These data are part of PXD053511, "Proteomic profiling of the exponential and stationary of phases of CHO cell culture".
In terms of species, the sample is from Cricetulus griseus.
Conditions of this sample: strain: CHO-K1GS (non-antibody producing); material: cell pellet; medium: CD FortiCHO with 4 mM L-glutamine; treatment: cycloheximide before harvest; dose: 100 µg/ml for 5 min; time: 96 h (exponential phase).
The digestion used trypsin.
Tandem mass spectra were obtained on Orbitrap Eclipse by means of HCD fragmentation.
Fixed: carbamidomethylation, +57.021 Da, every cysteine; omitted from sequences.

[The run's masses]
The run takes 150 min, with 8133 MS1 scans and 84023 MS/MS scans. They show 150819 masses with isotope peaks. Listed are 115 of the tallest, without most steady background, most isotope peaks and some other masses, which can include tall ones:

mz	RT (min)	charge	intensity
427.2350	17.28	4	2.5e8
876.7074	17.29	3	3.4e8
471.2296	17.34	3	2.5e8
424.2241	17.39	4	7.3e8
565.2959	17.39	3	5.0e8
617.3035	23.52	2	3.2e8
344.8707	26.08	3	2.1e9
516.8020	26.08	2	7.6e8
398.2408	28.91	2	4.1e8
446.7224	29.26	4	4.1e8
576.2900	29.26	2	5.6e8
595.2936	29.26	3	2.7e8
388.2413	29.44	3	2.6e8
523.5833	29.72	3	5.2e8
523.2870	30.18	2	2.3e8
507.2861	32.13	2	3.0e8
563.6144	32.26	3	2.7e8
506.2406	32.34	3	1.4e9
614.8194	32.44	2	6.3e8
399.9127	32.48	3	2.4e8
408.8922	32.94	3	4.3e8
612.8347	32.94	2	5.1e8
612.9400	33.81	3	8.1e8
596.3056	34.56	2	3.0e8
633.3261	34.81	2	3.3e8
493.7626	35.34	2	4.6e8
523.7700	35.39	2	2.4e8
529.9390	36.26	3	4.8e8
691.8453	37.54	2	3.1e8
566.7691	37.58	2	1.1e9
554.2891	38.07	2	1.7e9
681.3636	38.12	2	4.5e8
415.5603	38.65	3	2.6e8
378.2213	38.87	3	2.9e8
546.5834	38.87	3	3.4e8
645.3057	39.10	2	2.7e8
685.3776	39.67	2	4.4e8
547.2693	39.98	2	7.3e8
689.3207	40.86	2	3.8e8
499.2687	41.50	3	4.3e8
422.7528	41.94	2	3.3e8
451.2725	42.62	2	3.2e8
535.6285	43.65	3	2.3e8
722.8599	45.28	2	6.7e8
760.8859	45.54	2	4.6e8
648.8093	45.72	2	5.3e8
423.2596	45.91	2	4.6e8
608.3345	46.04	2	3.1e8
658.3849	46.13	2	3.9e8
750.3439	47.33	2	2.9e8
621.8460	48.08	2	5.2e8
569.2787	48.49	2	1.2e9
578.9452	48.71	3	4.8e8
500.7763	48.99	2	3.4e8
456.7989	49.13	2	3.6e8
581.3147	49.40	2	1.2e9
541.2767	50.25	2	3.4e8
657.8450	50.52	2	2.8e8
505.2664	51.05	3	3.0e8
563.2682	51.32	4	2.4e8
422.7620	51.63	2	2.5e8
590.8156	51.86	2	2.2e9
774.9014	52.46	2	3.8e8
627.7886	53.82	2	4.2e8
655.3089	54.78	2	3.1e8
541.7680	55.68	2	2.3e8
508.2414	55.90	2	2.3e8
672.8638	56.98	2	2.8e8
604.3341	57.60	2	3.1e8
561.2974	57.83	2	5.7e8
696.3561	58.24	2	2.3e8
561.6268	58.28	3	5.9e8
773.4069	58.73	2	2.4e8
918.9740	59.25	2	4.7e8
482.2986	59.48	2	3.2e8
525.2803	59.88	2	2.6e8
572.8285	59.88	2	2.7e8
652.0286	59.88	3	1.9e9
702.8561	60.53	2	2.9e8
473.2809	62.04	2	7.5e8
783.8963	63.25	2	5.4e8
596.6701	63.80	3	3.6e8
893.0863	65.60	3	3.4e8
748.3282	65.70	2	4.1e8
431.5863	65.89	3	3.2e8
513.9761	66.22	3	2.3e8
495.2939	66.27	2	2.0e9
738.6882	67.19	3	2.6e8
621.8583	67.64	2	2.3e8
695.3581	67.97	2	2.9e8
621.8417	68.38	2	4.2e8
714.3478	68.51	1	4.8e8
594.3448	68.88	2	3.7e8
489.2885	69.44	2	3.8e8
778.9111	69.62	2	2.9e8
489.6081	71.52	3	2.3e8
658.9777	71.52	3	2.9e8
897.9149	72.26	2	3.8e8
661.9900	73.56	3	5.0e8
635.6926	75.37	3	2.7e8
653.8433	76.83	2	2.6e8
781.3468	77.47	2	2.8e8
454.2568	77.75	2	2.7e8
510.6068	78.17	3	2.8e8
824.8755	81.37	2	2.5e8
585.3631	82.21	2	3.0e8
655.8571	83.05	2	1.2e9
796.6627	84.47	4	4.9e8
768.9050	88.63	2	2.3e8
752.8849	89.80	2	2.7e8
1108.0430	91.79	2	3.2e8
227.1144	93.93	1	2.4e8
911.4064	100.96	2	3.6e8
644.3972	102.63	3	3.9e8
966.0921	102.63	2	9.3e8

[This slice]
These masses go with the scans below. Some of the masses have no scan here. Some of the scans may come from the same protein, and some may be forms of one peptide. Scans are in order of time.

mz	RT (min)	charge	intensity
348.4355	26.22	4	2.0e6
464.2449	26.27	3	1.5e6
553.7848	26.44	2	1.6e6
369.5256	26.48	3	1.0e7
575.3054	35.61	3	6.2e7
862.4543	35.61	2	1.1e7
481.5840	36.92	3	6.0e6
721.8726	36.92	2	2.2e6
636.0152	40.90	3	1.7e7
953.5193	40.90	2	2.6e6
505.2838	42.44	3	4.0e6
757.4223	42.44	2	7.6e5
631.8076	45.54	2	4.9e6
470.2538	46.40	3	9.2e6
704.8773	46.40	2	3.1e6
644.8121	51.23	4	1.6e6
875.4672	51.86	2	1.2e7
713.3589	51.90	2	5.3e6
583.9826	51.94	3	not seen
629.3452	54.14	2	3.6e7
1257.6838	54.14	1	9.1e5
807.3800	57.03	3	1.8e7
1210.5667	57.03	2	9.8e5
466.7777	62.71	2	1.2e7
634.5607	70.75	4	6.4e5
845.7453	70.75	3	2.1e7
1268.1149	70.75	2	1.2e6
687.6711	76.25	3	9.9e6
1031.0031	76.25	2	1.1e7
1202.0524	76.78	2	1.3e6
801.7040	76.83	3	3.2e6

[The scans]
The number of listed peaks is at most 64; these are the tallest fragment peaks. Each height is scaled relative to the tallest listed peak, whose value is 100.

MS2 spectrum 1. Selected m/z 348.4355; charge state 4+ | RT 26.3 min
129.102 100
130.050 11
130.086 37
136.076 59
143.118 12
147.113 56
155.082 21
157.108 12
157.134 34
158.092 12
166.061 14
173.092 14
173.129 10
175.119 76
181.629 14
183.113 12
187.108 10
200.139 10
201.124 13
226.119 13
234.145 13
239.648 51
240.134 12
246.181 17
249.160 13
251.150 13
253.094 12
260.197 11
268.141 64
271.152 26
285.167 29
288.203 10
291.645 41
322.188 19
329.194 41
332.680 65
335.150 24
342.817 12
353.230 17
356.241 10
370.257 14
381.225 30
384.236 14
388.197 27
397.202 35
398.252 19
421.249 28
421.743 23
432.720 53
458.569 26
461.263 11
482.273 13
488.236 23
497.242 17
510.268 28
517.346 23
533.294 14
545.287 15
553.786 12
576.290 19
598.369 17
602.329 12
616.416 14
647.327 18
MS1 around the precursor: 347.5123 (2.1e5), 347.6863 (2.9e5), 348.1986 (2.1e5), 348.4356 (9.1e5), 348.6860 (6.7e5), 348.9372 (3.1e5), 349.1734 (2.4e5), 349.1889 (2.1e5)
Identified fragments: y_1 175.119 | y_5^2 332.680 | b_2-17 268.141 | y_7^2 432.720 | y_3^2 239.648 | y_6^2 397.202 | b_3-17 381.225 | b_2 285.167 | b_4-17 510.268 | y_6-18^2 388.197 | y_8-18^2 488.236 | y_4-17 576.290 | y_2 322.188 | b_3 398.252 | y_5-17 647.327 | y_8^2 497.242 | a_3 370.257 | y_9^2 553.786 | y_1-17 158.092 | y_1-18 157.108 | y_3-17 461.263
Candidate peptides:
1. QRLEAEADRFR 99%
Source protein: Plectin (LOC113834516, A0A8C2MMF7)

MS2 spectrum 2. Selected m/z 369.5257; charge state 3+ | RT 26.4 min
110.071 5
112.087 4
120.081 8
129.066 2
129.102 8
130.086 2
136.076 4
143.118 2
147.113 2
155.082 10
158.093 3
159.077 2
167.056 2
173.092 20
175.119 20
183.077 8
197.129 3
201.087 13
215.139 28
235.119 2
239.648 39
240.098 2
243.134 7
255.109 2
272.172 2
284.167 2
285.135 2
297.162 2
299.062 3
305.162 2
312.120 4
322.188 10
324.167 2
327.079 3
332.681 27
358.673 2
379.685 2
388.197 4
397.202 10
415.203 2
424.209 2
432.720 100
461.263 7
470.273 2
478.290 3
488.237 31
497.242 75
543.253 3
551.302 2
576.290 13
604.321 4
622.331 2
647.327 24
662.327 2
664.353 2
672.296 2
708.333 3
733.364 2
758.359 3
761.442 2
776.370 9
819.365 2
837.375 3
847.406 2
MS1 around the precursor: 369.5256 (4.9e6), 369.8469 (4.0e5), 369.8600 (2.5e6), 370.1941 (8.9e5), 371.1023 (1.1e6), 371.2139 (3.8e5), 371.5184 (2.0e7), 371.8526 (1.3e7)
Compared with scan 1, the neutral mass is about 284.16 Da lighter. Recurring here: scan 1's y_1, y_2, y_3^2, y_5^2, y_6^2, y_7^2 and y_8^2.
Identified fragments: y_7^2 432.720 | y_8^2 497.242 | y_3^2 239.648 | y_8-18^2 488.237 | a_2 215.139 | y_5^2 332.681 | y_5-17 647.327 | y_1 175.119 | EA-28 internal 173.092 | EA internal 201.087 | y_4-17 576.290 | y_6^2 397.202 | y_2 322.188 | y_6-17 776.370 | imm. F 120.081 | EA-18 internal 183.077 | b_2 243.134 | y_3-17 461.263 | y_6-18^2 388.197 | imm. R-17 112.087 | y_3 478.290 | y_1-17 158.093 | y_7-17 847.406 | y_4^2 297.162 | y_5-17^2 324.167 | y_5 664.353 | y_7-17^2 424.209 | y_2-17 305.162
Candidate peptides:
1. LEAEADRFR 99%
Source protein: Plectin (LOC113834516, A0A8C2MMF7)

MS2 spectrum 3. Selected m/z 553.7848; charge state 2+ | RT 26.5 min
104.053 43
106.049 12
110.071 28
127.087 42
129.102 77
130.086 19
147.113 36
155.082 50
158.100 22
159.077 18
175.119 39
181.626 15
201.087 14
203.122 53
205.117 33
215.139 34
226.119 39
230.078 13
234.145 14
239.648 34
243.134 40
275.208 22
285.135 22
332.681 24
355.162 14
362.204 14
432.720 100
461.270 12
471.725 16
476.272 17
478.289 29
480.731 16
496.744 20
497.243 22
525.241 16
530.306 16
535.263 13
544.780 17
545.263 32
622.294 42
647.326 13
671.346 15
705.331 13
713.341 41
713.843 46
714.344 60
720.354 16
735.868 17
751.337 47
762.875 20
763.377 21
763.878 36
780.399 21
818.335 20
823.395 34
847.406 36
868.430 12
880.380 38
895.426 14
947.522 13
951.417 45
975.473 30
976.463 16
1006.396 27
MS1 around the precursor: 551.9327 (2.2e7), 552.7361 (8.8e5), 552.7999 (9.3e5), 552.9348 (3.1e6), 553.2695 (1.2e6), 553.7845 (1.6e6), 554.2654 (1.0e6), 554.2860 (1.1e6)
Same neutral mass as scan 2, in a different charge state and at about the same time. Shared peaks include that scan's b_2, y_1, y_3, y_5^2, y_7^2 and y_8^2.
Identified fragments: y_7^2 432.720 | b_2 243.134 | y_1 175.119 | y_7-17 847.406 | a_2 215.139 | y_8-18 975.473 | y_3 478.289 | y_5^2 332.681 | y_8^2 497.243 | precursor-18^2 544.780 | y_5-17 647.326
Candidate peptides:
1. LEAEADRFR 99%
Source protein: Plectin (LOC113834516, A0A8C2MMF7)
Apparently also in the isolation window: GPAEESSSWR (2+, m/z 553.25): b_2 155.082 | b_3 226.119 | b_4 355.162 | y_4 535.263 | y_5 622.294 | y_6 751.337 | y_7 880.380 | y_8 951.417

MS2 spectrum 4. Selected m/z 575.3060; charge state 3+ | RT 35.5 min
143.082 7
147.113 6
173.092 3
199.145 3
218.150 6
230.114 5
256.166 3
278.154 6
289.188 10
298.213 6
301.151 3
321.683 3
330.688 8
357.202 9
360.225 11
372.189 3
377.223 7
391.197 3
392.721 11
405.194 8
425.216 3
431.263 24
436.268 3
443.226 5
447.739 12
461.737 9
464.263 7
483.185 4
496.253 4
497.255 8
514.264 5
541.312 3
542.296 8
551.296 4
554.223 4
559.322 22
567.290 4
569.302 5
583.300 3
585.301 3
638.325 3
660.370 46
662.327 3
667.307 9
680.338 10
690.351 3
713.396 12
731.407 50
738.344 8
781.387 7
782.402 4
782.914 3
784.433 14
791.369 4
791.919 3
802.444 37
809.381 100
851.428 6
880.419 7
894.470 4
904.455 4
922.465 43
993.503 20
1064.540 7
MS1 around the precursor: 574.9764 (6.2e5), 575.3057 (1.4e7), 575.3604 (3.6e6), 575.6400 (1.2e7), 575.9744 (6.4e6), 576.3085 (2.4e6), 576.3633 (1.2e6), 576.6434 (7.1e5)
Identified fragments: b_8 809.381 | y_8 731.407 | y_7 660.370 | b_9 922.465 | y_9 802.444 | y_5 431.263 | y_6 559.322 | b_10 993.503 | y_9-18 784.433 | y_8-18 713.396 | y_4 360.225 | y_9-18^2 392.721 | y_3 289.188 | b_7 680.338 | b_9^2 461.737 | y_8-18^2 357.202 | b_8^2 405.194 | y_6-17 542.296 | b_10^2 497.255 | y_7^2 330.688 | a_8 781.387 | b_5 464.263 | b_11 1064.540 | b_2 143.082 | y_2 218.150 | y_1 147.113 | precursor-18^3 569.302 | TQ internal 230.114 | b_6 551.296 | a_9 894.470 | b_9-18 904.455 | b_8-18 791.369 | HSEE internal 483.185 | b_3 256.166 | b_13-18^2 638.325 | AATQ internal 372.189 | y_14-18^2 690.351 | ATQ internal 301.151 | AT internal 173.092 | a_5 436.268 | y_7-18^2 321.683 | b_12^2 583.300 | b_7-18 662.327
Candidate peptides:
1. AALAHSEEIAATQAAAAK 99%
Source protein: Plectin (LOC113834516, A0A8C2MMF7)

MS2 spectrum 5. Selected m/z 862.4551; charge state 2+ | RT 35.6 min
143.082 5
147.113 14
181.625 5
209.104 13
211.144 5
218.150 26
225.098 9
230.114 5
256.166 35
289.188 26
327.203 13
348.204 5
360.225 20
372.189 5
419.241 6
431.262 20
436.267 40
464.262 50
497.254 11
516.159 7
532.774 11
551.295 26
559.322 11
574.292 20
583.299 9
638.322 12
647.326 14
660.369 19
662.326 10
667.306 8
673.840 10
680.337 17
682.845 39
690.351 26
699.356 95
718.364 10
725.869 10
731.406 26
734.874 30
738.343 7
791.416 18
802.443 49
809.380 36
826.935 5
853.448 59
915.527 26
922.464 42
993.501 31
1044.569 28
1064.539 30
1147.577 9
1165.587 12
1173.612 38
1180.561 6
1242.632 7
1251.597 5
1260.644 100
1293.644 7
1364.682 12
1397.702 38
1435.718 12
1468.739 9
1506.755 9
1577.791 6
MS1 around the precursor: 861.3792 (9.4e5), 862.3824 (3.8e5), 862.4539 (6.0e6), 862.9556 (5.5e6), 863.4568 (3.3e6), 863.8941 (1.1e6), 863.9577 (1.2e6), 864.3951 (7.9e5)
The same neutral mass as scan 4, in a different charge state and at about the same time. Shared peaks include that scan's y_2, y_3, y_4, y_5, y_6, y_7, y_8 and y_9.
Identified fragments: y_13 1260.644 | y_14^2 699.356 | precursor-18^2 853.448 | b_5 464.262 | y_9 802.443 | b_9 922.464 | a_5 436.267 | b_14^2 682.845 | y_14 1397.702 | y_12 1173.612 | b_8 809.380 | b_3 256.166 | b_10 993.501 | b_11 1064.539 | y_15^2 734.874 | y_11 1044.569 | y_2 218.150 | y_3 289.188 | y_8 731.406 | b_6 551.295 | y_10 915.527 | y_14-18^2 690.351 | y_4 360.225 | b_12-18^2 574.292 | y_5 431.262 | y_7 660.369 | y_16^2 791.416 | b_7 680.337 | b_13^2 647.326 | y_1 147.113 | AH internal 209.104 | b_4 327.203 | b_14 1364.682 | b_12 1165.587 | b_13-18^2 638.322 | b_15 1435.718 | y_6 559.322 | b_10^2 497.254 | b_11^2 532.774 | b_15^2 718.364 | b_14-18^2 673.840 | y_15-18^2 725.869 | b_7-18 662.326 | b_12-18 1147.577 | b_16 1506.755 | b_12^2 583.299 | y_15 1468.739 | HS internal 225.098 | y_13-18 1242.632 | b_13 1293.644 | b_17 1577.791 | TQ internal 230.114 | AATQ internal 372.189 | y_17^2 826.935 | b_2 143.082
Candidate peptides:
1. AALAHSEEIAATQAAAAK 99%
Source protein: Plectin (LOC113834516, A0A8C2MMF7)

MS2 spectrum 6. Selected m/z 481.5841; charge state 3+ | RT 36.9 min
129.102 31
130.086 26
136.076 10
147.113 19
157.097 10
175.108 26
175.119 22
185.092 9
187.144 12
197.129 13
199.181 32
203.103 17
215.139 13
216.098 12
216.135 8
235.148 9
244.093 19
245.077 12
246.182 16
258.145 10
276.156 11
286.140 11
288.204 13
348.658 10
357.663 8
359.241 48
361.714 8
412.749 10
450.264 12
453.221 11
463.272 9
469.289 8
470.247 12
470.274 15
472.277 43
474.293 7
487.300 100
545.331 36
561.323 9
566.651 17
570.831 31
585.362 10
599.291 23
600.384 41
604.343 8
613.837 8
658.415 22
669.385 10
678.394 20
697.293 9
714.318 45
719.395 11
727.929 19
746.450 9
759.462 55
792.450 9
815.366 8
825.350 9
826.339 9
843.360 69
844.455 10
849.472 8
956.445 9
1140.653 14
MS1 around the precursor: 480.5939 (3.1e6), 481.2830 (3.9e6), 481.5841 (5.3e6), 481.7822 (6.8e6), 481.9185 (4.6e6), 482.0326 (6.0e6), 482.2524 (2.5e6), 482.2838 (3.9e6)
Identified fragments: y_4 487.300 | b_8 843.360 | y_3 359.241 | b_7 714.318 | y_5 600.384 | b_6 599.291 | y_1 175.119 | y_4-17 470.274 | y_2 288.204 | b_5 470.247 | b_5-17 453.221 | y_7 844.455 | b_7-18^2 348.658 | b_8-17 826.339 | b_8-18 825.350 | b_9 956.445 | b_7-17 697.293 | b_7^2 357.663 | y_4-18 469.289 | a_8 815.366
Candidate peptides:
1. QRGGAEDELQALR 99%
Source protein: Plectin (LOC113834516, A0A8C2MMF7)
Apparently also in the isolation window: TTTIAVEVK (2+, m/z 481.28): y_1 147.113 | b_2 203.103 | y_2 246.182 | y_4 474.293 | y_5 545.331 | y_6 658.415 | y_7 759.462

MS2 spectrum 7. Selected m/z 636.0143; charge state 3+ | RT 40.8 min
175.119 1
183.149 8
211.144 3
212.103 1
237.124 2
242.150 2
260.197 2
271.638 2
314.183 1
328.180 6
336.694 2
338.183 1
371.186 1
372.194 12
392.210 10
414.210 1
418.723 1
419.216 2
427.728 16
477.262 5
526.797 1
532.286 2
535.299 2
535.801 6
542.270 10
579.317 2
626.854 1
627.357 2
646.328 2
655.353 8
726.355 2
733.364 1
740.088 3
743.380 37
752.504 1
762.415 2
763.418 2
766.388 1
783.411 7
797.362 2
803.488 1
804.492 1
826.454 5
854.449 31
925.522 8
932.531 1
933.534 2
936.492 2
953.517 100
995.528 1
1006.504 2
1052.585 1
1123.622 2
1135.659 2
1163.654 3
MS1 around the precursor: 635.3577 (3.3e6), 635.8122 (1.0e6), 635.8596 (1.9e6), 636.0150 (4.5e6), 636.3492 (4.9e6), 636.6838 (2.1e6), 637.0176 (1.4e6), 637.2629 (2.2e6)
Identified fragments: b_8 953.517 | y_7 743.380 | b_7 854.449 | b_7^2 427.728 | y_7^2 372.194 | b_6^2 392.210 | b_4 542.270 | a_8 925.522 | b_5 655.353 | PI-28 internal 183.149 | b_6 783.411 | b_5^2 328.180 | b_8^2 477.262 | a_7 826.454 | PI internal 211.144 | b_10 1163.654 | y_6 646.328 | b_4^2 271.638 | a_5 627.357 | b_7-17^2 419.216 | b_8-17 936.492 | y_5 532.286 | y_11 1123.622 | QI internal 242.150 | a_10 1135.659 | y_7-17 726.355 | y_10 1052.585 | y_10^2 526.797 | b_7-18^2 418.723 | PN internal 212.103 | b_3 414.210 | y_1 175.119 | b_6-17 766.388
Candidate peptides:
1. RQEQIQAVPIPNSQAAR 99%
Source protein: Plectin (LOC113834516, A0A8C2MMF7)

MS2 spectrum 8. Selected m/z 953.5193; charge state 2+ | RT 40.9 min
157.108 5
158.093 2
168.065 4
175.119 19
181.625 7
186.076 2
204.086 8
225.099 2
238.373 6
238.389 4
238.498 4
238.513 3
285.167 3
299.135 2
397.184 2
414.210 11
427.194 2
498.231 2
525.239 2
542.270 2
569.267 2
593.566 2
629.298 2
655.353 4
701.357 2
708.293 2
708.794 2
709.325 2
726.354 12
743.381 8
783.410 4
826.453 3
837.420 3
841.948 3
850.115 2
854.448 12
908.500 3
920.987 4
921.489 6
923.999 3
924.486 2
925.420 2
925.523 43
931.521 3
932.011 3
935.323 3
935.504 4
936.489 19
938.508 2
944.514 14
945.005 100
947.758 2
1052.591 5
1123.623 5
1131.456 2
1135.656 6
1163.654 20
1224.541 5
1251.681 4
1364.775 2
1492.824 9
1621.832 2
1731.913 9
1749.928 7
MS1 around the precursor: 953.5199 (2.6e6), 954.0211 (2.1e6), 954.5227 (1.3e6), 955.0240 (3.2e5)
Same neutral mass as scan 7, in a different charge state and at about the same time. Shared peaks include scan 7's b_5, b_6, b_7, b_10, y_1, y_7, y_10 and y_11.
Identified fragments: precursor-17^2 945.005 | b_10 1163.654 | y_1 175.119 | b_8-17 936.489 | precursor-18^2 944.514 | y_7-17 726.354 | b_7 854.448 | b_3 414.210 | b_16 1731.913 | y_14 1492.824 | y_7 743.381 | y_16 1749.928 | a_10 1135.656 | y_1-18 157.108 | y_10 1052.591 | y_11 1123.623 | b_5 655.353 | y_12 1251.681 | b_6 783.410 | b_8-18 935.504 | b_7-17 837.420 | a_7 826.453 | b_2 285.167 | y_13 1364.775 | b_4 542.270 | PNSQA internal 498.231 | y_1-17 158.093 | PNS internal 299.135 | b_4-17 525.239 | b_3-17 397.184 | PNSQAA internal 569.267 | y_6-17 629.298 | PNSQ internal 427.194
Candidate peptides:
1. RQEQIQAVPIPNSQAAR 99%
Source protein: Plectin (LOC113834516, A0A8C2MMF7)

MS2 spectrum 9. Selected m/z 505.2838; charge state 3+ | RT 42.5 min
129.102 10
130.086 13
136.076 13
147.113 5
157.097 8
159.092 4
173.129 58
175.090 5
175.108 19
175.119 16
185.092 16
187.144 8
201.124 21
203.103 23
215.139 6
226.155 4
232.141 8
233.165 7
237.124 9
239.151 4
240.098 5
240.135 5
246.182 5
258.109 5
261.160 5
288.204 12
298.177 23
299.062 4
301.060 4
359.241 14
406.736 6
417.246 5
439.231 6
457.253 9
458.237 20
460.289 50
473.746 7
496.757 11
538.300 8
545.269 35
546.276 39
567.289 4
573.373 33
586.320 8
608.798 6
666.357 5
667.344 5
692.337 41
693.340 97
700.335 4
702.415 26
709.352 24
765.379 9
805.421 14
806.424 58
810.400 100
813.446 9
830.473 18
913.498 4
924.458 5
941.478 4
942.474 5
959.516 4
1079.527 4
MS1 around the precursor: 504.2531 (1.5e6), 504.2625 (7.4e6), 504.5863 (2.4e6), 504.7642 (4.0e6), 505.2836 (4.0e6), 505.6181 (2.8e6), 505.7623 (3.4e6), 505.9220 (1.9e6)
Identified fragments: y_4 460.289 | y_5 573.373 | y_6 702.415 | y_7 830.473 | y_1 175.119 | y_3 359.241 | y_2 288.204 | y_7-17 813.446 | b_5-17 538.300 | b_4-17 439.231 | y_7-18^2 406.736 | b_2-17 240.135 | b_6-18 666.357 | b_6-17 667.344 | b_8 941.478 | y_8 959.516 | b_2-18 239.151
Candidate peptides:
1. QKAQVEQELTALR 99%
Source protein: Plectin (LOC113834516, A0A8C2MMF7)
Apparently also in the isolation window: TTIFSPEGR (2+, m/z 504.26): b_2 203.103 | y_2 232.141 | y_4 458.237 | y_5 545.269 | y_6 692.337 | y_7 805.421

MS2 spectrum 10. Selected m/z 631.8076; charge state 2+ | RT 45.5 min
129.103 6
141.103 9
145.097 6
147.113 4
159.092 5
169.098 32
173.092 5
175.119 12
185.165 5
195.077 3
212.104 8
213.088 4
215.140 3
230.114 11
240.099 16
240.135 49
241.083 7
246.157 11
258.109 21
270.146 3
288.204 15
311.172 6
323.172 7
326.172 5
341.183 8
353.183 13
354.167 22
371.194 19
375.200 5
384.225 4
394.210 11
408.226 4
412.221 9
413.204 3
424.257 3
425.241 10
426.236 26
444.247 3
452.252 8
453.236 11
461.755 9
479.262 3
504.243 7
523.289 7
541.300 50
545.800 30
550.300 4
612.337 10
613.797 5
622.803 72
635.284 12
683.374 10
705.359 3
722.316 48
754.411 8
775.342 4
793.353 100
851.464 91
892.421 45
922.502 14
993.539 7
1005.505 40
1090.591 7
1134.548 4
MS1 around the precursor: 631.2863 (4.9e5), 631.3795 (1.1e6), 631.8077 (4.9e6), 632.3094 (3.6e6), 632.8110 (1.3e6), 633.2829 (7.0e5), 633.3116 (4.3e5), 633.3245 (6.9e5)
Identified fragments: y_7 793.353 | precursor-18^2 622.803 | b_5 541.300 | y_6 722.316 | y_8 892.421 | y_9 1005.505 | b_3-17 354.167 | b_2 258.109 | b_3 371.194 | b_2-18 240.099 | b_3-18 353.183 | y_5 635.284 | y_1 175.119 | a_2 230.114 | y_2 246.157 | b_4-17 453.236 | b_4-18 452.252 | b_5-18 523.289 | b_2-17 241.083 | y_4 504.243 | y_3 375.200 | y_10 1134.548 | y_7-18 775.342
Candidate peptides:
1. QELVASMEEAR 99%
Source protein: Plectin (LOC113834516, A0A8C2MMF7)

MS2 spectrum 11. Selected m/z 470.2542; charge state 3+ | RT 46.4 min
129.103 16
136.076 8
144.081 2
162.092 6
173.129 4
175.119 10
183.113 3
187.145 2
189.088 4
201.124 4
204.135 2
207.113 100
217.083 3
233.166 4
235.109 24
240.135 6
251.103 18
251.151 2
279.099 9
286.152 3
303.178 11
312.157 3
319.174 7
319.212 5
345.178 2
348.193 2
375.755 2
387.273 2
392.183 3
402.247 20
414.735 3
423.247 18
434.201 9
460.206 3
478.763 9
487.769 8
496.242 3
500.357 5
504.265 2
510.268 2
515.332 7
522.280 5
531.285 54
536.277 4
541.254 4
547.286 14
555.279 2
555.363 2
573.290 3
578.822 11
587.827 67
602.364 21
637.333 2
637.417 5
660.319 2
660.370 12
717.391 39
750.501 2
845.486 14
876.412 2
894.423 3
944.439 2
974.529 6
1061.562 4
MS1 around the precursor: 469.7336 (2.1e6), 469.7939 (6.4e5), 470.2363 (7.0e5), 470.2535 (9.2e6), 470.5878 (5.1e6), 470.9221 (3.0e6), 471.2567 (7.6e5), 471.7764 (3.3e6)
Identified fragments: a_2 207.113 | y_10^2 587.827 | y_9^2 531.285 | y_6 717.391 | b_2 235.109 | y_5 602.364 | y_3 402.247 | y_7^2 423.247 | y_7 845.486 | y_10-18^2 578.822 | y_2 303.178 | y_1 175.119 | y_8-18^2 478.763 | y_8^2 487.769 | y_4 515.332 | y_8 974.529 | y_9-18^2 522.280 | SE-28 internal 189.088 | y_9 1061.562 | LS internal 201.124 | LS-28 internal 173.129 | SEKD internal 460.206 | b_8 894.423 | SE internal 217.083 | y_7-17^2 414.735 | y_2-17 286.152 | LS-18 internal 183.113 | b_3 348.193 | b_8-18 876.412 | SEK internal 345.178
Candidate peptides:
1. SFLSEKDSLVQR 99%
Source protein: Plectin (LOC113834516, A0A8C2MMF7)
Apparently also in the isolation window: DYLIDGSR (2+, m/z 469.73): b_2 279.099 | y_3 319.174 | b_3 392.183 | y_4 434.201 | y_5 547.286 | y_6 660.370

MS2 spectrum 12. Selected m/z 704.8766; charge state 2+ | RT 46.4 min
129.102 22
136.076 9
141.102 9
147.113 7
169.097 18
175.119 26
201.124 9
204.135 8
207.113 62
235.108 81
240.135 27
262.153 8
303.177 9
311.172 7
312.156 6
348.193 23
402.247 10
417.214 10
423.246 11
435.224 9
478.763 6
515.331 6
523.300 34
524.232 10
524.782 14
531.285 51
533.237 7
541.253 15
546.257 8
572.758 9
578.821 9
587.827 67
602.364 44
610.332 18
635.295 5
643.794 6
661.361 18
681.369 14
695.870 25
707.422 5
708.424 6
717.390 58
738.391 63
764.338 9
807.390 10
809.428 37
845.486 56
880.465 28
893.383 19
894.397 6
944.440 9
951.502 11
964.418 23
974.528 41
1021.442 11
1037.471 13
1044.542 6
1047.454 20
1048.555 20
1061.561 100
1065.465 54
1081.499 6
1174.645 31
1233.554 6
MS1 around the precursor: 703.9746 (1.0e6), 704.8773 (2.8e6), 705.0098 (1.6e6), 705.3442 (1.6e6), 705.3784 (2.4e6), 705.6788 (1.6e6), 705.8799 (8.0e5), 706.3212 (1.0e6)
Same neutral mass as scan 11, in a different charge state and at about the same time. The peaks in common include that scan's y_5, y_6, y_7, y_7^2, y_8, y_9, y_9^2 and y_10^2.
Identified fragments: y_9 1061.561 | b_2 235.108 | y_10^2 587.827 | a_2 207.113 | y_6 717.390 | y_7 845.486 | y_9^2 531.285 | y_5 602.364 | y_8 974.528 | y_10 1174.645 | y_1 175.119 | precursor-18^2 695.870 | b_3 348.193 | y_11^2 661.361 | y_7^2 423.246 | y_3 402.247 | b_4-18 417.214 | b_7 807.390 | y_2 303.177 | LS internal 201.124 | y_10-18^2 578.821 | b_4 435.224 | b_5-18 546.257 | y_9-17 1044.542 | y_4 515.331 | y_8-18^2 478.763
Candidate peptides:
1. SFLSEKDSLVQR 99%
Source protein: Plectin (LOC113834516, A0A8C2MMF7)
Apparently also in the isolation window: RYWEEEATPAAAGASPGPPR (3+, m/z 705.01): y_5 523.300 | y_6 610.332 | b_4 635.295 | y_7 681.369 | y_8 738.391 | b_5 764.338 | y_9 809.428 | y_10 880.465 | b_6 893.383 | y_11 951.502 | b_7 964.418 | y_12 1048.555 | b_8 1065.465 | b_10 1233.554

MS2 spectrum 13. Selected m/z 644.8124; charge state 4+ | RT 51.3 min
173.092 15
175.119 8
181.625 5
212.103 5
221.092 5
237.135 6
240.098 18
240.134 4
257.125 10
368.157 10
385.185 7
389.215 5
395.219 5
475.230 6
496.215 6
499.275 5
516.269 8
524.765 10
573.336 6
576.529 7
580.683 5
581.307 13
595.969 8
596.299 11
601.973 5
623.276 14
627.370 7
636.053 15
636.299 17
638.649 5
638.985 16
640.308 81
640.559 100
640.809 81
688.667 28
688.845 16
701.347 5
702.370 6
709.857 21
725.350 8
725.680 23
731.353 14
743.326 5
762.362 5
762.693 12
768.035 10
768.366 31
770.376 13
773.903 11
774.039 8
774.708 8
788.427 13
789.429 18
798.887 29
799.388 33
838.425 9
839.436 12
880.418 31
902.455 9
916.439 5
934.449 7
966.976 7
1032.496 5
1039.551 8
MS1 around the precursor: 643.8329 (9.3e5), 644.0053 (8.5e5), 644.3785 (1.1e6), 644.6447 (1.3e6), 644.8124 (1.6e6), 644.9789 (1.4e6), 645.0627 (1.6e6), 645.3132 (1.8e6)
Identified fragments: precursor-17^4 640.559 | precursor-17^4 13C 640.809 | precursor-18^4 640.308 | y_17^3 688.667 | y_12^2 709.857 | b_2-17 240.098 | y_18^3 731.353 | y_10^2 581.307 | y_13^2 773.903 | y_9^2 524.765 | b_2 257.125 | b_3-17 368.157 | y_14^2 838.425 | y_15^2 902.455 | y_13^3 516.269 | y_1 175.119 | y_19^3 774.039 | b_3 385.185 | y_16^2 966.976 | b_4-17 496.215 | y_8^2 475.230 | y_15^3 601.973 | y_12-17^2 701.347 | y_17^2 1032.496
Candidate peptides:
1. QQQQMEQEKQELVASMEEARR 99%
Source protein: Plectin (LOC113834516, A0A8C2MMF7)

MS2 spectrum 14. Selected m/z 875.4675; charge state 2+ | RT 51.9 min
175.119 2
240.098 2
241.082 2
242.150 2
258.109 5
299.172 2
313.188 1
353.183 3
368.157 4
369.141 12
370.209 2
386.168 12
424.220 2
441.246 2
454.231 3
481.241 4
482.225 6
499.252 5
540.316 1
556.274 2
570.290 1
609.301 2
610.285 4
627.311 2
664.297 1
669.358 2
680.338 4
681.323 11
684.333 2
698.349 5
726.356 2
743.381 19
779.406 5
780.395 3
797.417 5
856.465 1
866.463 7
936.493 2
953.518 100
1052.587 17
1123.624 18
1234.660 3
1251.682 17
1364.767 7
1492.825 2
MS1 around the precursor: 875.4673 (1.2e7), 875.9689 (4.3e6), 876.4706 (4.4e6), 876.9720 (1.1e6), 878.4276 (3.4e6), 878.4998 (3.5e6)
Relative to scan 7, this peptide measures about 156.10 Da lighter. Recurring here: that scan's y_1, y_7, y_10 and y_11. Shifted by that mass: scan 7's b_3 to 258.109 (b_2 here), b_4 to 386.168 (b_3 here), b_5 to 499.252 (b_4 here), b_6 to 627.311 (b_5 here), b_7 to 698.349 (b_6 here).
Identified fragments: y_9 953.518 | y_7 743.381 | y_11 1123.624 | y_10 1052.587 | y_12 1251.682 | b_3-17 369.141 | b_3 386.168 | b_6-17 681.323 | precursor-18^2 866.463 | y_13 1364.767 | b_4-17 482.225 | b_4 499.252 | b_6 698.349 | b_2 258.109 | b_7 797.417 | b_7-18 779.406 | b_3-18 368.157 | b_4-18 481.241 | b_5-17 610.285 | b_6-18 680.338 | y_12-17 1234.660 | b_7-17 780.395 | b_5-18 609.301 | QI internal 242.150 | y_9-17 936.493 | b_2-18 240.098 | b_5 627.311 | b_2-17 241.082 | y_7-17 726.356 | QAV internal 299.172 | QIQ internal 370.209 | QIQA internal 441.246 | y_1 175.119 | y_14 1492.825 | y_8 856.465 | IQA internal 313.188
Candidate peptides:
1. QEQIQAVPIPNSQAAR 99%
Source protein: Plectin (LOC113834516, A0A8C2MMF7)

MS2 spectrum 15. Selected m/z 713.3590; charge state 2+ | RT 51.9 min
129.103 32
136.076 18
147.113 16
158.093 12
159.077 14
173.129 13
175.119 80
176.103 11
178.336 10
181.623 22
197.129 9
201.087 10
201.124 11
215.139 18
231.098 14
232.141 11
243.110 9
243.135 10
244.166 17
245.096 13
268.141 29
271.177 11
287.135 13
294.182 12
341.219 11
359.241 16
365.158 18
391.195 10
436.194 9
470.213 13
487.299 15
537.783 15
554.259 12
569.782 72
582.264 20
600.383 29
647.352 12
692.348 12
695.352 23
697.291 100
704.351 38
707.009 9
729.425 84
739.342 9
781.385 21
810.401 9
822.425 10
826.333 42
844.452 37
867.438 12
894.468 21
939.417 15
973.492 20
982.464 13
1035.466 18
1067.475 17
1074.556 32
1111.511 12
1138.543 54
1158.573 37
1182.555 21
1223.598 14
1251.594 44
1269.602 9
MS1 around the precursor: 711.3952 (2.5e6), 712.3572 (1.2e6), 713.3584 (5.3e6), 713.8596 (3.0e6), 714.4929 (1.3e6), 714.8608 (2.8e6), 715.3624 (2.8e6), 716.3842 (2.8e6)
Against scan 6, the neutral mass is about 17.03 Da lighter. Recurring here: scan 6's y_1, y_3, y_4, y_5 and y_7. Shifted by that mass: that scan's b_6 to 582.264, b_7 to 697.291, b_8 to 826.333, b_9 to 939.417.
Identified fragments: b_7 697.291 | y_6 729.425 | y_1 175.119 | b_12 1251.594 | b_8 826.333 | precursor-18^2 704.351 | y_7 844.452 | y_11 1158.573 | b_2 268.141 | y_5 600.383 | y_8 973.492 | b_6 582.264 | b_4-17 365.158 | EL-28 internal 215.139 | b_10 1067.475 | y_3 359.241 | b_9 939.417 | y_4 487.299 | a_12 1223.598 | b_9^2 470.213 | y_1-17 158.093 | y_2-17 271.177 | AE internal 201.087 | EL internal 243.135 | b_5-17 436.194
Candidate peptides:
1. (pyro)-QRGGAEDELQALR 99%
Source protein: Plectin (LOC113834516, A0A8C2MMF7)

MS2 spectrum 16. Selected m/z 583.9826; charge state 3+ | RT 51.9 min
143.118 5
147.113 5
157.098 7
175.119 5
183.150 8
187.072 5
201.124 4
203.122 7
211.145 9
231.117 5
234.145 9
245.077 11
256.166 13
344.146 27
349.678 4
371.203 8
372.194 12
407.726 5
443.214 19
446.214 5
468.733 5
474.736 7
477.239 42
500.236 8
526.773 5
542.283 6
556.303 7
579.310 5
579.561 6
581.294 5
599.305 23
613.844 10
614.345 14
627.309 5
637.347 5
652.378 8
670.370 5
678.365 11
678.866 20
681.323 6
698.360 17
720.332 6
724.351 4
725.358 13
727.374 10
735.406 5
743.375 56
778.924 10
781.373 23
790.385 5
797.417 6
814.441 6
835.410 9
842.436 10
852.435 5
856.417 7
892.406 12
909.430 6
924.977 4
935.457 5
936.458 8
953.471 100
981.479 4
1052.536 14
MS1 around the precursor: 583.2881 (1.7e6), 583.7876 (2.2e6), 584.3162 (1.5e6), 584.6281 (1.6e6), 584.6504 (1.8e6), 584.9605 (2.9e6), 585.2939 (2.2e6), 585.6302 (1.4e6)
Same neutral mass as scan 14, at another charge and at about the same time. Recurring here: scan 14's b_5, b_7, y_1 and y_7.
Identified fragments: y_7 743.375 | y_7^2 372.194 | b_7 797.417 | b_6-17 681.323 | y_1 175.119 | b_5 627.309
Candidate peptides:
1. QEQIQAVPIPNSQAAR 90%
Source protein: Plectin (LOC113834516, A0A8C2MMF7)
Apparently also in the isolation window: VGVVDEVVPEDQIHSK (3+, m/z 583.97): y_1 147.113 | b_2 157.098 | y_2 234.145 | b_3 256.166 | y_3 371.203 | b_6 599.305 | y_6 727.374 | y_7 856.417 | y_8 953.471 | y_9 1052.536

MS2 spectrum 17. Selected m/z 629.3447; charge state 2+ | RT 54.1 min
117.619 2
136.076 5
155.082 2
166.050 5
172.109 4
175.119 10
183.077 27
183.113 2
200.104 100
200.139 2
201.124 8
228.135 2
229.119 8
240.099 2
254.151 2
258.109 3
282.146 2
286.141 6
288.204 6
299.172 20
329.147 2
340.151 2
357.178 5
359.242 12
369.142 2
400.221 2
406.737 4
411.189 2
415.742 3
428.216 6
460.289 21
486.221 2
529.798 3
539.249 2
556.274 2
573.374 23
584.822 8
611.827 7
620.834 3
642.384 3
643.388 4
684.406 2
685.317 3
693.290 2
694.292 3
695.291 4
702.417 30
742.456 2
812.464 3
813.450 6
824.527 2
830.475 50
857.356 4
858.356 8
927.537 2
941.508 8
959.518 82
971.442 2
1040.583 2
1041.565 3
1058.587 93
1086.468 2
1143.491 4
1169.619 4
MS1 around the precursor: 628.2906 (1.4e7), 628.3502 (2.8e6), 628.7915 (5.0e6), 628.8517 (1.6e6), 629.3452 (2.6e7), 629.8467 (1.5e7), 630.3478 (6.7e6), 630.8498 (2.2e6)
Against scan 9, the neutral mass is about 256.15 Da lighter. Recurring here: that scan's y_1, y_2, y_3, y_4, y_5, y_6, y_7 and y_8. Moved by the same mass: that scan's b_8 to 685.317 (b_6 here).
Identified fragments: b_2 200.104 | y_9 1058.587 | y_8 959.518 | y_7 830.475 | y_6 702.417 | b_2-17 183.077 | y_5 573.374 | y_4 460.289 | b_3 299.172 | y_3 359.242 | y_1 175.119 | VE internal 229.119 | y_10-18^2 584.822 | y_8-18 941.508 | VE-28 internal 201.124 | b_4 428.216 | y_2 288.204 | y_7-17 813.450 | QVE internal 357.178 | a_2 172.109 | y_7-18^2 406.737 | y_10-17 1169.619 | y_9-17 1041.565 | precursor-17^2 620.834 | EQ internal 258.109 | y_7^2 415.742 | b_6 685.317 | y_9^2 529.798 | y_7-18 812.464 | b_3-17 282.146 | a_4 400.221 | b_4-17 411.189 | EQ-18 internal 240.099 | y_9-18 1040.583 | QV-28 internal 200.139 | QV internal 228.135 | b_5-17 539.249 | y_6-18 684.406 | b_5 556.274 | VEQE internal 486.221
Candidate peptides:
1. AQVEQELTALR 99%
Source protein: Plectin (LOC113834516, A0A8C2MMF7)

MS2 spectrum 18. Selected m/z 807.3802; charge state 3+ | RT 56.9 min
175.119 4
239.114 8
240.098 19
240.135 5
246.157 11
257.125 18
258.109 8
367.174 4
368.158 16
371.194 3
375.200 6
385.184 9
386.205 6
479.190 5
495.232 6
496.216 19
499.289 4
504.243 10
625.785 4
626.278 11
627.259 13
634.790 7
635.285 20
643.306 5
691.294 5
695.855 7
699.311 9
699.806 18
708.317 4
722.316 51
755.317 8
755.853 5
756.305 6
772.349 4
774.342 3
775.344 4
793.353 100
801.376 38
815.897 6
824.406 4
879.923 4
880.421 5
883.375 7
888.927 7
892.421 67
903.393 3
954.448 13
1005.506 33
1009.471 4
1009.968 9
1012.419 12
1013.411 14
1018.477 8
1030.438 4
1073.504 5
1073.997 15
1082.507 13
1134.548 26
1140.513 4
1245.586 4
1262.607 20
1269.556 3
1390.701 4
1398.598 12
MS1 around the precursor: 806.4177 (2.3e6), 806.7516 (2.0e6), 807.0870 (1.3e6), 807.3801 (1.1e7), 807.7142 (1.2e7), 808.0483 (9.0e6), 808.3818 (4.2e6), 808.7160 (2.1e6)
Compared with scan 13, the neutral mass is about 156.10 Da lighter. Shared peaks include scan 13's b_2, b_3 and y_1. Shifted by that mass, divided by the ion's charge: that scan's y_13^2 to 695.855 (y_12^2 here), y_15^2 to 824.406 (y_14^2 here), y_16^2 to 888.927 (y_15^2 here), y_17^2 to 954.448 (y_16^2 here).
Identified fragments: y_7 793.353 | y_8 892.421 | y_6 722.316 | precursor-18^3 801.376 | y_9 1005.506 | y_10 1134.548 | y_5 635.285 | y_11 1262.607 | b_4-17 496.216 | b_2-17 240.098 | b_11-17^2 699.806 | b_2 257.125 | b_3-17 368.158 | y_18-17^2 1073.997 | b_8-17 1013.411 | b_5-17 627.259 | y_16^2 954.448 | y_18^2 1082.507 | b_8-18 1012.419 | b_11-17 1398.598 | y_2 246.157 | b_5-18 626.278 | y_4 504.243 | b_11-18^2 699.311 | y_17-17^2 1009.968 | b_3 385.184 | b_6-18 755.317 | EQ internal 258.109 | b_2-18 239.114 | y_17^2 1018.477 | y_15^2 888.927 | y_12^2 695.855 | b_7-18 883.375 | b_10-18^2 634.790 | b_6-17 756.305 | b_4-18 495.232 | y_14-17^2 815.897 | y_3 375.200 | QEK internal 386.205 | y_18-18^2 1073.504 | y_15-17^2 880.421 | b_12-18^2 755.853 | b_3-18 367.174 | y_1 175.119 | b_9-18 1140.513 | y_12 1390.701 | y_7-18 775.344 | b_8 1030.438 | y_14^2 824.406 | y_15-18^2 879.923 | KQEL internal 499.289 | y_17-18^2 1009.471 | b_11^2 708.317 | y_11-17 1245.586 | QEL internal 371.194 | b_10-17 1269.556
Candidate peptides:
1. QQQQMEQEKQELVASMEEAR 99%
Source protein: Plectin (LOC113834516, A0A8C2MMF7)

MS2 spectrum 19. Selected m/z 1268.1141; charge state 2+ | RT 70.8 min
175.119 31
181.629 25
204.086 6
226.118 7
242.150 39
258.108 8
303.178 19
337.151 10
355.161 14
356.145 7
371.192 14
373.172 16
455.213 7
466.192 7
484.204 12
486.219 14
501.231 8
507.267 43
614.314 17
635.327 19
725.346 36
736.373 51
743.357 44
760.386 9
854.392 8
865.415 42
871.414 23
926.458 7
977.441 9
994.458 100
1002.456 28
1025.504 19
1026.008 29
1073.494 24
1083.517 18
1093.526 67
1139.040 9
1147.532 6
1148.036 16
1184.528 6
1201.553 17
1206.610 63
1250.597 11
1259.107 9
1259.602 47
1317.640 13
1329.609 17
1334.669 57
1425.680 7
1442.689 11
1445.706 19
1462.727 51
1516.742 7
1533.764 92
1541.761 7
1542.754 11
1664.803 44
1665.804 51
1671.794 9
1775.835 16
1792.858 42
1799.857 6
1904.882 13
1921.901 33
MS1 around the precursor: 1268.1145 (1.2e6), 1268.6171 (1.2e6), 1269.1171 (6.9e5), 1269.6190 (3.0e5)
Identified fragments: y_8 994.458 | y_13 1533.764 | y_9 1093.526 | y_10 1206.610 | y_11 1334.669 | y_12 1462.727 | y_14 13C 1665.804 | y_6 736.373 | precursor-17^2 1259.602 | b_6 743.357 | y_14 1664.803 | y_4 507.267 | y_7 865.415 | y_15 1792.858 | b_2 242.150 | b_6-18 725.346 | y_16 1921.901 | y_1 175.119 | y_17^2 13C 1026.008 | b_8 1002.456 | b_9 1073.494 | b_7 871.414 | y_5 635.327 | y_2 303.178 | y_12-17 1445.706 | y_17^2 1025.504 | b_11 1329.609 | b_10 1201.553 | b_5 614.314 | y_15-17 1775.835 | y_19^2 13C 1148.036 | EDK internal 373.172 | b_4 486.219 | EDK-18 internal 355.161 | b_3 371.192 | y_11-17 1317.640 | y_16-17 1904.882 | b_13 13C 1542.754 | b_12 1442.689 | precursor-18^2 1259.107 | QE internal 258.108 | QEDK internal 501.231 | b_7-17 854.392 | y_13-17 1516.742 | b_13 1541.761 | y_19^2 1147.532 | b_10-17 1184.528 | b_15 1799.857
Candidate peptides:
1. LQEDKEQMAQQLVEETQGFQR 99%
Source protein: Plectin (LOC113834516, A0A8C2MMF7)

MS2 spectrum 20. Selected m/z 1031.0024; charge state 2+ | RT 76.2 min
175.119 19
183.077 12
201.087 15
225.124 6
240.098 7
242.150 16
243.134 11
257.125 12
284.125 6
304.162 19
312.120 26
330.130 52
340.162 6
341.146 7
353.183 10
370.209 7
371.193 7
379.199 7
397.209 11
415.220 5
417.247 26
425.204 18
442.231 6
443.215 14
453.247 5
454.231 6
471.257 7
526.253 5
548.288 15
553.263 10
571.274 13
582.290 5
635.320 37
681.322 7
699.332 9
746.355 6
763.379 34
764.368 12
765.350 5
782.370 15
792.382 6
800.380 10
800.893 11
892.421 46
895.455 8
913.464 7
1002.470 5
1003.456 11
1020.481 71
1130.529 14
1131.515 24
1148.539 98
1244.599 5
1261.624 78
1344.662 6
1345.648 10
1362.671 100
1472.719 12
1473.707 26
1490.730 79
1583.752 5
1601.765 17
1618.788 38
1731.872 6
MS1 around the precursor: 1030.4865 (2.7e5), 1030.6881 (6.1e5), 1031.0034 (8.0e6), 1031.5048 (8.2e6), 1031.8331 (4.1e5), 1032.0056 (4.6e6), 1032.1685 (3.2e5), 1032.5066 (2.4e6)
Identified fragments: y_11 1362.671 | y_9 1148.539 | y_12 1490.730 | y_10 1261.624 | y_8 1020.481 | b_3 330.130 | y_7 892.421 | y_13 1618.788 | y_5 635.320 | y_6 763.379 | y_12-17 1473.707 | y_3 417.247 | b_3-18 312.120 | y_9-17 1131.515 | y_2 304.162 | y_1 175.119 | b_4-18 425.204 | y_13-17 1601.765 | LQ internal 242.150 | b_7-18 782.370 | y_4 548.288 | b_2 201.087 | b_4 443.215 | y_9-18 1130.529 | b_5 571.274 | y_12-18 1472.719 | b_2-18 183.077 | QQ internal 257.125 | EL internal 243.134 | y_8-17 1003.456 | y_13-18^2 800.893 | b_7 800.380 | y_11-17 1345.648 | b_5-18 553.263 | ELQ-18 internal 353.183 | b_6 699.332 | b_8-18 895.455 | b_8 913.464 | ELQ internal 371.193 | b_6-18 681.322 | LQQT internal 471.257 | LQQ internal 370.209 | AELQ internal 442.231 | EL-18 internal 225.124 | y_11-18 1344.662 | y_14 1731.872 | y_6-17 746.355 | a_4 415.220 | y_8-18 1002.470 | y_10-17 1244.599
Candidate peptides:
1. EAELQQTLQQEQSMLER 99%
Source protein: Plectin (LOC113834516, A0A8C2MMF7)

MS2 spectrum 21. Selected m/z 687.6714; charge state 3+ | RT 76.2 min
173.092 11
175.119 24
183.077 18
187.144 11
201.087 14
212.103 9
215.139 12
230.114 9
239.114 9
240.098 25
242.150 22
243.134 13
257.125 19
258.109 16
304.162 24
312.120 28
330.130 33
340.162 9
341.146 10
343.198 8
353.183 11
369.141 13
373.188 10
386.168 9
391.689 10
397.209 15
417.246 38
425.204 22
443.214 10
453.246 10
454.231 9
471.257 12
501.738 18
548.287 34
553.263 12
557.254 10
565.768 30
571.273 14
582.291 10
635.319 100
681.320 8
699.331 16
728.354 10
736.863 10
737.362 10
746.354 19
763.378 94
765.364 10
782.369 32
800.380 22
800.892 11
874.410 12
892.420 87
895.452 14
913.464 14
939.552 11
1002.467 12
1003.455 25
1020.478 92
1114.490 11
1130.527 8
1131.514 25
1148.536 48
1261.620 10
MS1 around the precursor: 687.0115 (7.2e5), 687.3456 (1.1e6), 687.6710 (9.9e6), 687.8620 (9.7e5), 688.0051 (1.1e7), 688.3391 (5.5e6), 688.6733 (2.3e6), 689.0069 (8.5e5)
The same neutral mass as scan 20, in a different charge state and at about the same time. The peaks in common include that scan's y_3, y_4, y_5, y_6, y_7, y_8, y_9 and y_10.
Identified fragments: y_5 635.319 | y_6 763.378 | y_8 1020.478 | y_7 892.420 | y_9 1148.536 | y_3 417.246 | y_4 548.287 | b_3 330.130 | b_7-18 782.369 | y_9-18^2 565.768 | b_3-18 312.120 | y_9-17 1131.514 | QE-18 internal 240.098 | y_8-17 1003.455 | y_2 304.162 | y_1 175.119 | b_7 800.380 | LQ internal 242.150 | b_4-18 425.204 | QQ internal 257.125 | y_6-17 746.354 | y_8-18^2 501.738 | b_2-18 183.077 | QE internal 258.109 | b_6 699.331 | b_8 913.464 | b_2 201.087 | b_5 571.273 | b_8-18 895.452 | EL internal 243.134 | LQQT internal 471.257 | b_5-18 553.263 | y_7-18 874.410 | y_8-18 1002.467 | TL internal 215.139 | a_2 173.092 | TL-28 internal 187.144 | y_13-18^2 800.892 | y_10 1261.620 | b_4 443.214 | y_6-18^2 373.188 | y_12-17^2 737.362 | y_12-18^2 736.863 | QQE internal 386.168 | QT internal 230.114 | QT-18 internal 212.103 | y_9-18 1130.527 | QTL internal 343.198 | b_6-18 681.320
Candidate peptides:
1. EAELQQTLQQEQSMLER 99%
Source protein: Plectin (LOC113834516, A0A8C2MMF7)

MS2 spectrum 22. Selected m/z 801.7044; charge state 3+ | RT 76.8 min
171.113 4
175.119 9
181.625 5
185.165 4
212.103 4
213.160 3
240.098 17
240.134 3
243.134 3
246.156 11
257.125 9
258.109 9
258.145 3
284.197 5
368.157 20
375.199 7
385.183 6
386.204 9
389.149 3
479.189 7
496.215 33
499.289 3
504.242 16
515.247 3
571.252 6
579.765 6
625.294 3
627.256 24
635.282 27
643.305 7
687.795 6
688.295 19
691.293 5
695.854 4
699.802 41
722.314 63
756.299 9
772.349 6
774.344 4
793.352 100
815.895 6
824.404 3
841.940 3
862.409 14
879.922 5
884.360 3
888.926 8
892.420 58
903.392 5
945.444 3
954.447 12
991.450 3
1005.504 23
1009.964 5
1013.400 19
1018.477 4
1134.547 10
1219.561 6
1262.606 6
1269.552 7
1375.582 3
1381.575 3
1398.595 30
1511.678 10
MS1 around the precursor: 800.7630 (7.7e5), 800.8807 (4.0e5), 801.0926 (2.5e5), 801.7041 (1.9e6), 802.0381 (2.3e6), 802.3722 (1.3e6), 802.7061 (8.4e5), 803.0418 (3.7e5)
Compared with scan 18, this peptide measures about 17.03 Da lighter. Recurring here: scan 18's y_9, y_10, y_11, y_12^2, y_14^2, y_15^2, y_16^2 and y_17^2. Shifted by that mass, divided by the ion's charge: that scan's b_2 to 240.098, b_3 to 368.157, b_8 to 1013.400, b_11^2 to 699.802.
Identified fragments: y_7 793.352 | y_6 722.314 | y_8 892.420 | b_11^2 699.802 | b_4 496.215 | b_11 1398.595 | y_5 635.282 | b_5 627.256 | y_9 1005.504 | b_3 368.157 | b_8 1013.400 | b_2 240.098 | y_4 504.242 | y_16^2 954.447 | y_2 246.156 | y_10 1134.547 | b_12 1511.678 | y_1 175.119 | QEK internal 386.204 | b_6 756.299 | QQ internal 257.125 | EQ internal 258.109 | y_15^2 888.926 | y_3 375.199 | b_4-17 479.189 | b_10 1269.552 | QQQ internal 385.183 | y_11 1262.606 | y_14-17^2 815.895 | b_9^2 571.252 | y_17-17^2 1009.964 | b_11-17^2 691.293 | LVA internal 284.197 | y_15-18^2 879.922 | y_12^2 695.854 | LV-28 internal 185.165 | y_17^2 1018.477 | VA internal 171.113 | a_2 212.103 | b_11-17 1381.575 | EK-18 internal 240.134 | KQEL internal 499.289 | EQEK internal 515.247 | QME internal 389.149 | b_7 884.360 | y_16-18^2 945.444 | y_14^2 824.404 | EK internal 258.145 | EL internal 243.134 | LV internal 213.160
Candidate peptides:
1. (pyro)-QQQQMEQEKQELVASMEEAR 99%
Source protein: Plectin (LOC113834516, A0A8C2MMF7)

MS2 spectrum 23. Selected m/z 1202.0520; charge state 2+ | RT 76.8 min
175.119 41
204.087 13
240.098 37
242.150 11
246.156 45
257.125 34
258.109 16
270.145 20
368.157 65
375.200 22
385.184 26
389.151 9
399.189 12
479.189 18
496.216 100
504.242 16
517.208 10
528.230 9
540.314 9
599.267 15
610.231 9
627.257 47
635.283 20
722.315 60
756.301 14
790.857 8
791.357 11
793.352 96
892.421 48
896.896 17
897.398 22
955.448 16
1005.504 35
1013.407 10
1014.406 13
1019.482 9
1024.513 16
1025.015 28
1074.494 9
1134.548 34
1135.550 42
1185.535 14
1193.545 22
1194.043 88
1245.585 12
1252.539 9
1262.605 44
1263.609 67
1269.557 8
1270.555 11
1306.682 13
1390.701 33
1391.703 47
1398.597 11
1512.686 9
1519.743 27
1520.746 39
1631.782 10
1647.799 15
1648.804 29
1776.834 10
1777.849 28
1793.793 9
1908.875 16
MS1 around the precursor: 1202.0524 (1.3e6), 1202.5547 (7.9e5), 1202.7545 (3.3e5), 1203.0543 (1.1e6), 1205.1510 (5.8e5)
Same neutral mass as scan 22, in a different charge state and at about the same time. The peaks in common include that scan's y_4, y_5, y_6, y_7, y_8, y_9, y_10 and y_11.
Identified fragments: b_4 496.216 | y_7 793.352 | y_11 13C 1263.609 | b_3 368.157 | y_6 722.315 | y_8 892.421 | b_5 627.257 | y_12 13C 1391.703 | y_2 246.156 | y_11 1262.605 | y_10 13C 1135.550 | y_1 175.119 | y_13 13C 1520.746 | b_2 240.098 | y_9 1005.504 | y_10 1134.548 | QQ internal 257.125 | y_12 1390.701 | y_14 13C 1648.804 | y_13 1519.743 | QQQ internal 385.184 | y_3 375.200 | precursor-17^2 1193.545 | y_5 635.283 | b_4-17 479.189 | EQ internal 258.109 | y_4 504.242 | y_14 1647.799 | b_6 756.301 | b_8 13C 1014.406 | y_11-17 1245.585 | b_11 1398.597 | b_10 13C 1270.555 | b_8 1013.407 | y_15 1776.834 | QQME internal 517.208 | b_5-17 610.231 | QME internal 389.151 | b_10-17 1252.539 | b_10 1269.557
Candidate peptides:
1. (pyro)-QQQQMEQEKQELVASMEEAR 99%
Source protein: Plectin (LOC113834516, A0A8C2MMF7)

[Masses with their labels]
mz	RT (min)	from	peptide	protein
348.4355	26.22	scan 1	QRLEAEADRFR	Plectin (A0A8C2MMF7)
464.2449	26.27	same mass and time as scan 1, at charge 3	QRLEAEADRFR	Plectin (A0A8C2MMF7)
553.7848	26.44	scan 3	LEAEADRFR	Plectin (A0A8C2MMF7)
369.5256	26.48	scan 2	LEAEADRFR	Plectin (A0A8C2MMF7)
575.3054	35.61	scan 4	AALAHSEEIAATQAAAAK	Plectin (A0A8C2MMF7)
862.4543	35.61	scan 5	AALAHSEEIAATQAAAAK	Plectin (A0A8C2MMF7)
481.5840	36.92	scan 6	QRGGAEDELQALR	Plectin (A0A8C2MMF7)
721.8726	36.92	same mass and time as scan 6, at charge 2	QRGGAEDELQALR	Plectin (A0A8C2MMF7)
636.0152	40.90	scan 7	RQEQIQAVPIPNSQAAR	Plectin (A0A8C2MMF7)
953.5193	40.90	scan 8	RQEQIQAVPIPNSQAAR	Plectin (A0A8C2MMF7)
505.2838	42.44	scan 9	QKAQVEQELTALR	Plectin (A0A8C2MMF7)
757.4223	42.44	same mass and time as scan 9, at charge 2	QKAQVEQELTALR	Plectin (A0A8C2MMF7)
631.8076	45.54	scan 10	QELVASMEEAR	Plectin (A0A8C2MMF7)
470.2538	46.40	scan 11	SFLSEKDSLVQR	Plectin (A0A8C2MMF7)
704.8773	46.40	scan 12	SFLSEKDSLVQR	Plectin (A0A8C2MMF7)
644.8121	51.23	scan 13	QQQQMEQEKQELVASMEEARR	Plectin (A0A8C2MMF7)
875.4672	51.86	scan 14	QEQIQAVPIPNSQAAR	Plectin (A0A8C2MMF7)
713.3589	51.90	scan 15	(pyro)-QRGGAEDELQALR	Plectin (A0A8C2MMF7)
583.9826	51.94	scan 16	QEQIQAVPIPNSQAAR	Plectin (A0A8C2MMF7)
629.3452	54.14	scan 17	AQVEQELTALR	Plectin (A0A8C2MMF7)
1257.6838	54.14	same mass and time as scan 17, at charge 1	AQVEQELTALR	Plectin (A0A8C2MMF7)
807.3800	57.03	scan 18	QQQQMEQEKQELVASMEEAR	Plectin (A0A8C2MMF7)
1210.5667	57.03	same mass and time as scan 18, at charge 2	QQQQMEQEKQELVASMEEAR	Plectin (A0A8C2MMF7)
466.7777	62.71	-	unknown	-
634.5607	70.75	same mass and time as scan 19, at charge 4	LQEDKEQMAQQLVEETQGFQR	Plectin (A0A8C2MMF7)
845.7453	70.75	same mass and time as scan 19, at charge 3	LQEDKEQMAQQLVEETQGFQR	Plectin (A0A8C2MMF7)
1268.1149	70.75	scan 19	LQEDKEQMAQQLVEETQGFQR	Plectin (A0A8C2MMF7)
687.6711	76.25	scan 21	EAELQQTLQQEQSMLER	Plectin (A0A8C2MMF7)
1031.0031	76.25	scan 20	EAELQQTLQQEQSMLER	Plectin (A0A8C2MMF7)
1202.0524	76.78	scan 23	(pyro)-QQQQMEQEKQELVASMEEAR	Plectin (A0A8C2MMF7)
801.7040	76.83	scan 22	(pyro)-QQQQMEQEKQELVASMEEAR	Plectin (A0A8C2MMF7)

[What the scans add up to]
- Scans 1, 2, 3, 4, 5, 6, 7, 8, 9, 10, 11, 12, 13, 14, 15, 16, 17, 18, 19, 20, 21, 22 and 23: 14 peptides of Plectin (LOC113834516, A0A8C2MMF7). These scans cover residues 1374-1390, 1612-1624, 1932-1942, 2207-2223, 2325-2337, 2491-2511, 2639-2650, 2682-2702 and 2752-2769 of its 4692 residues.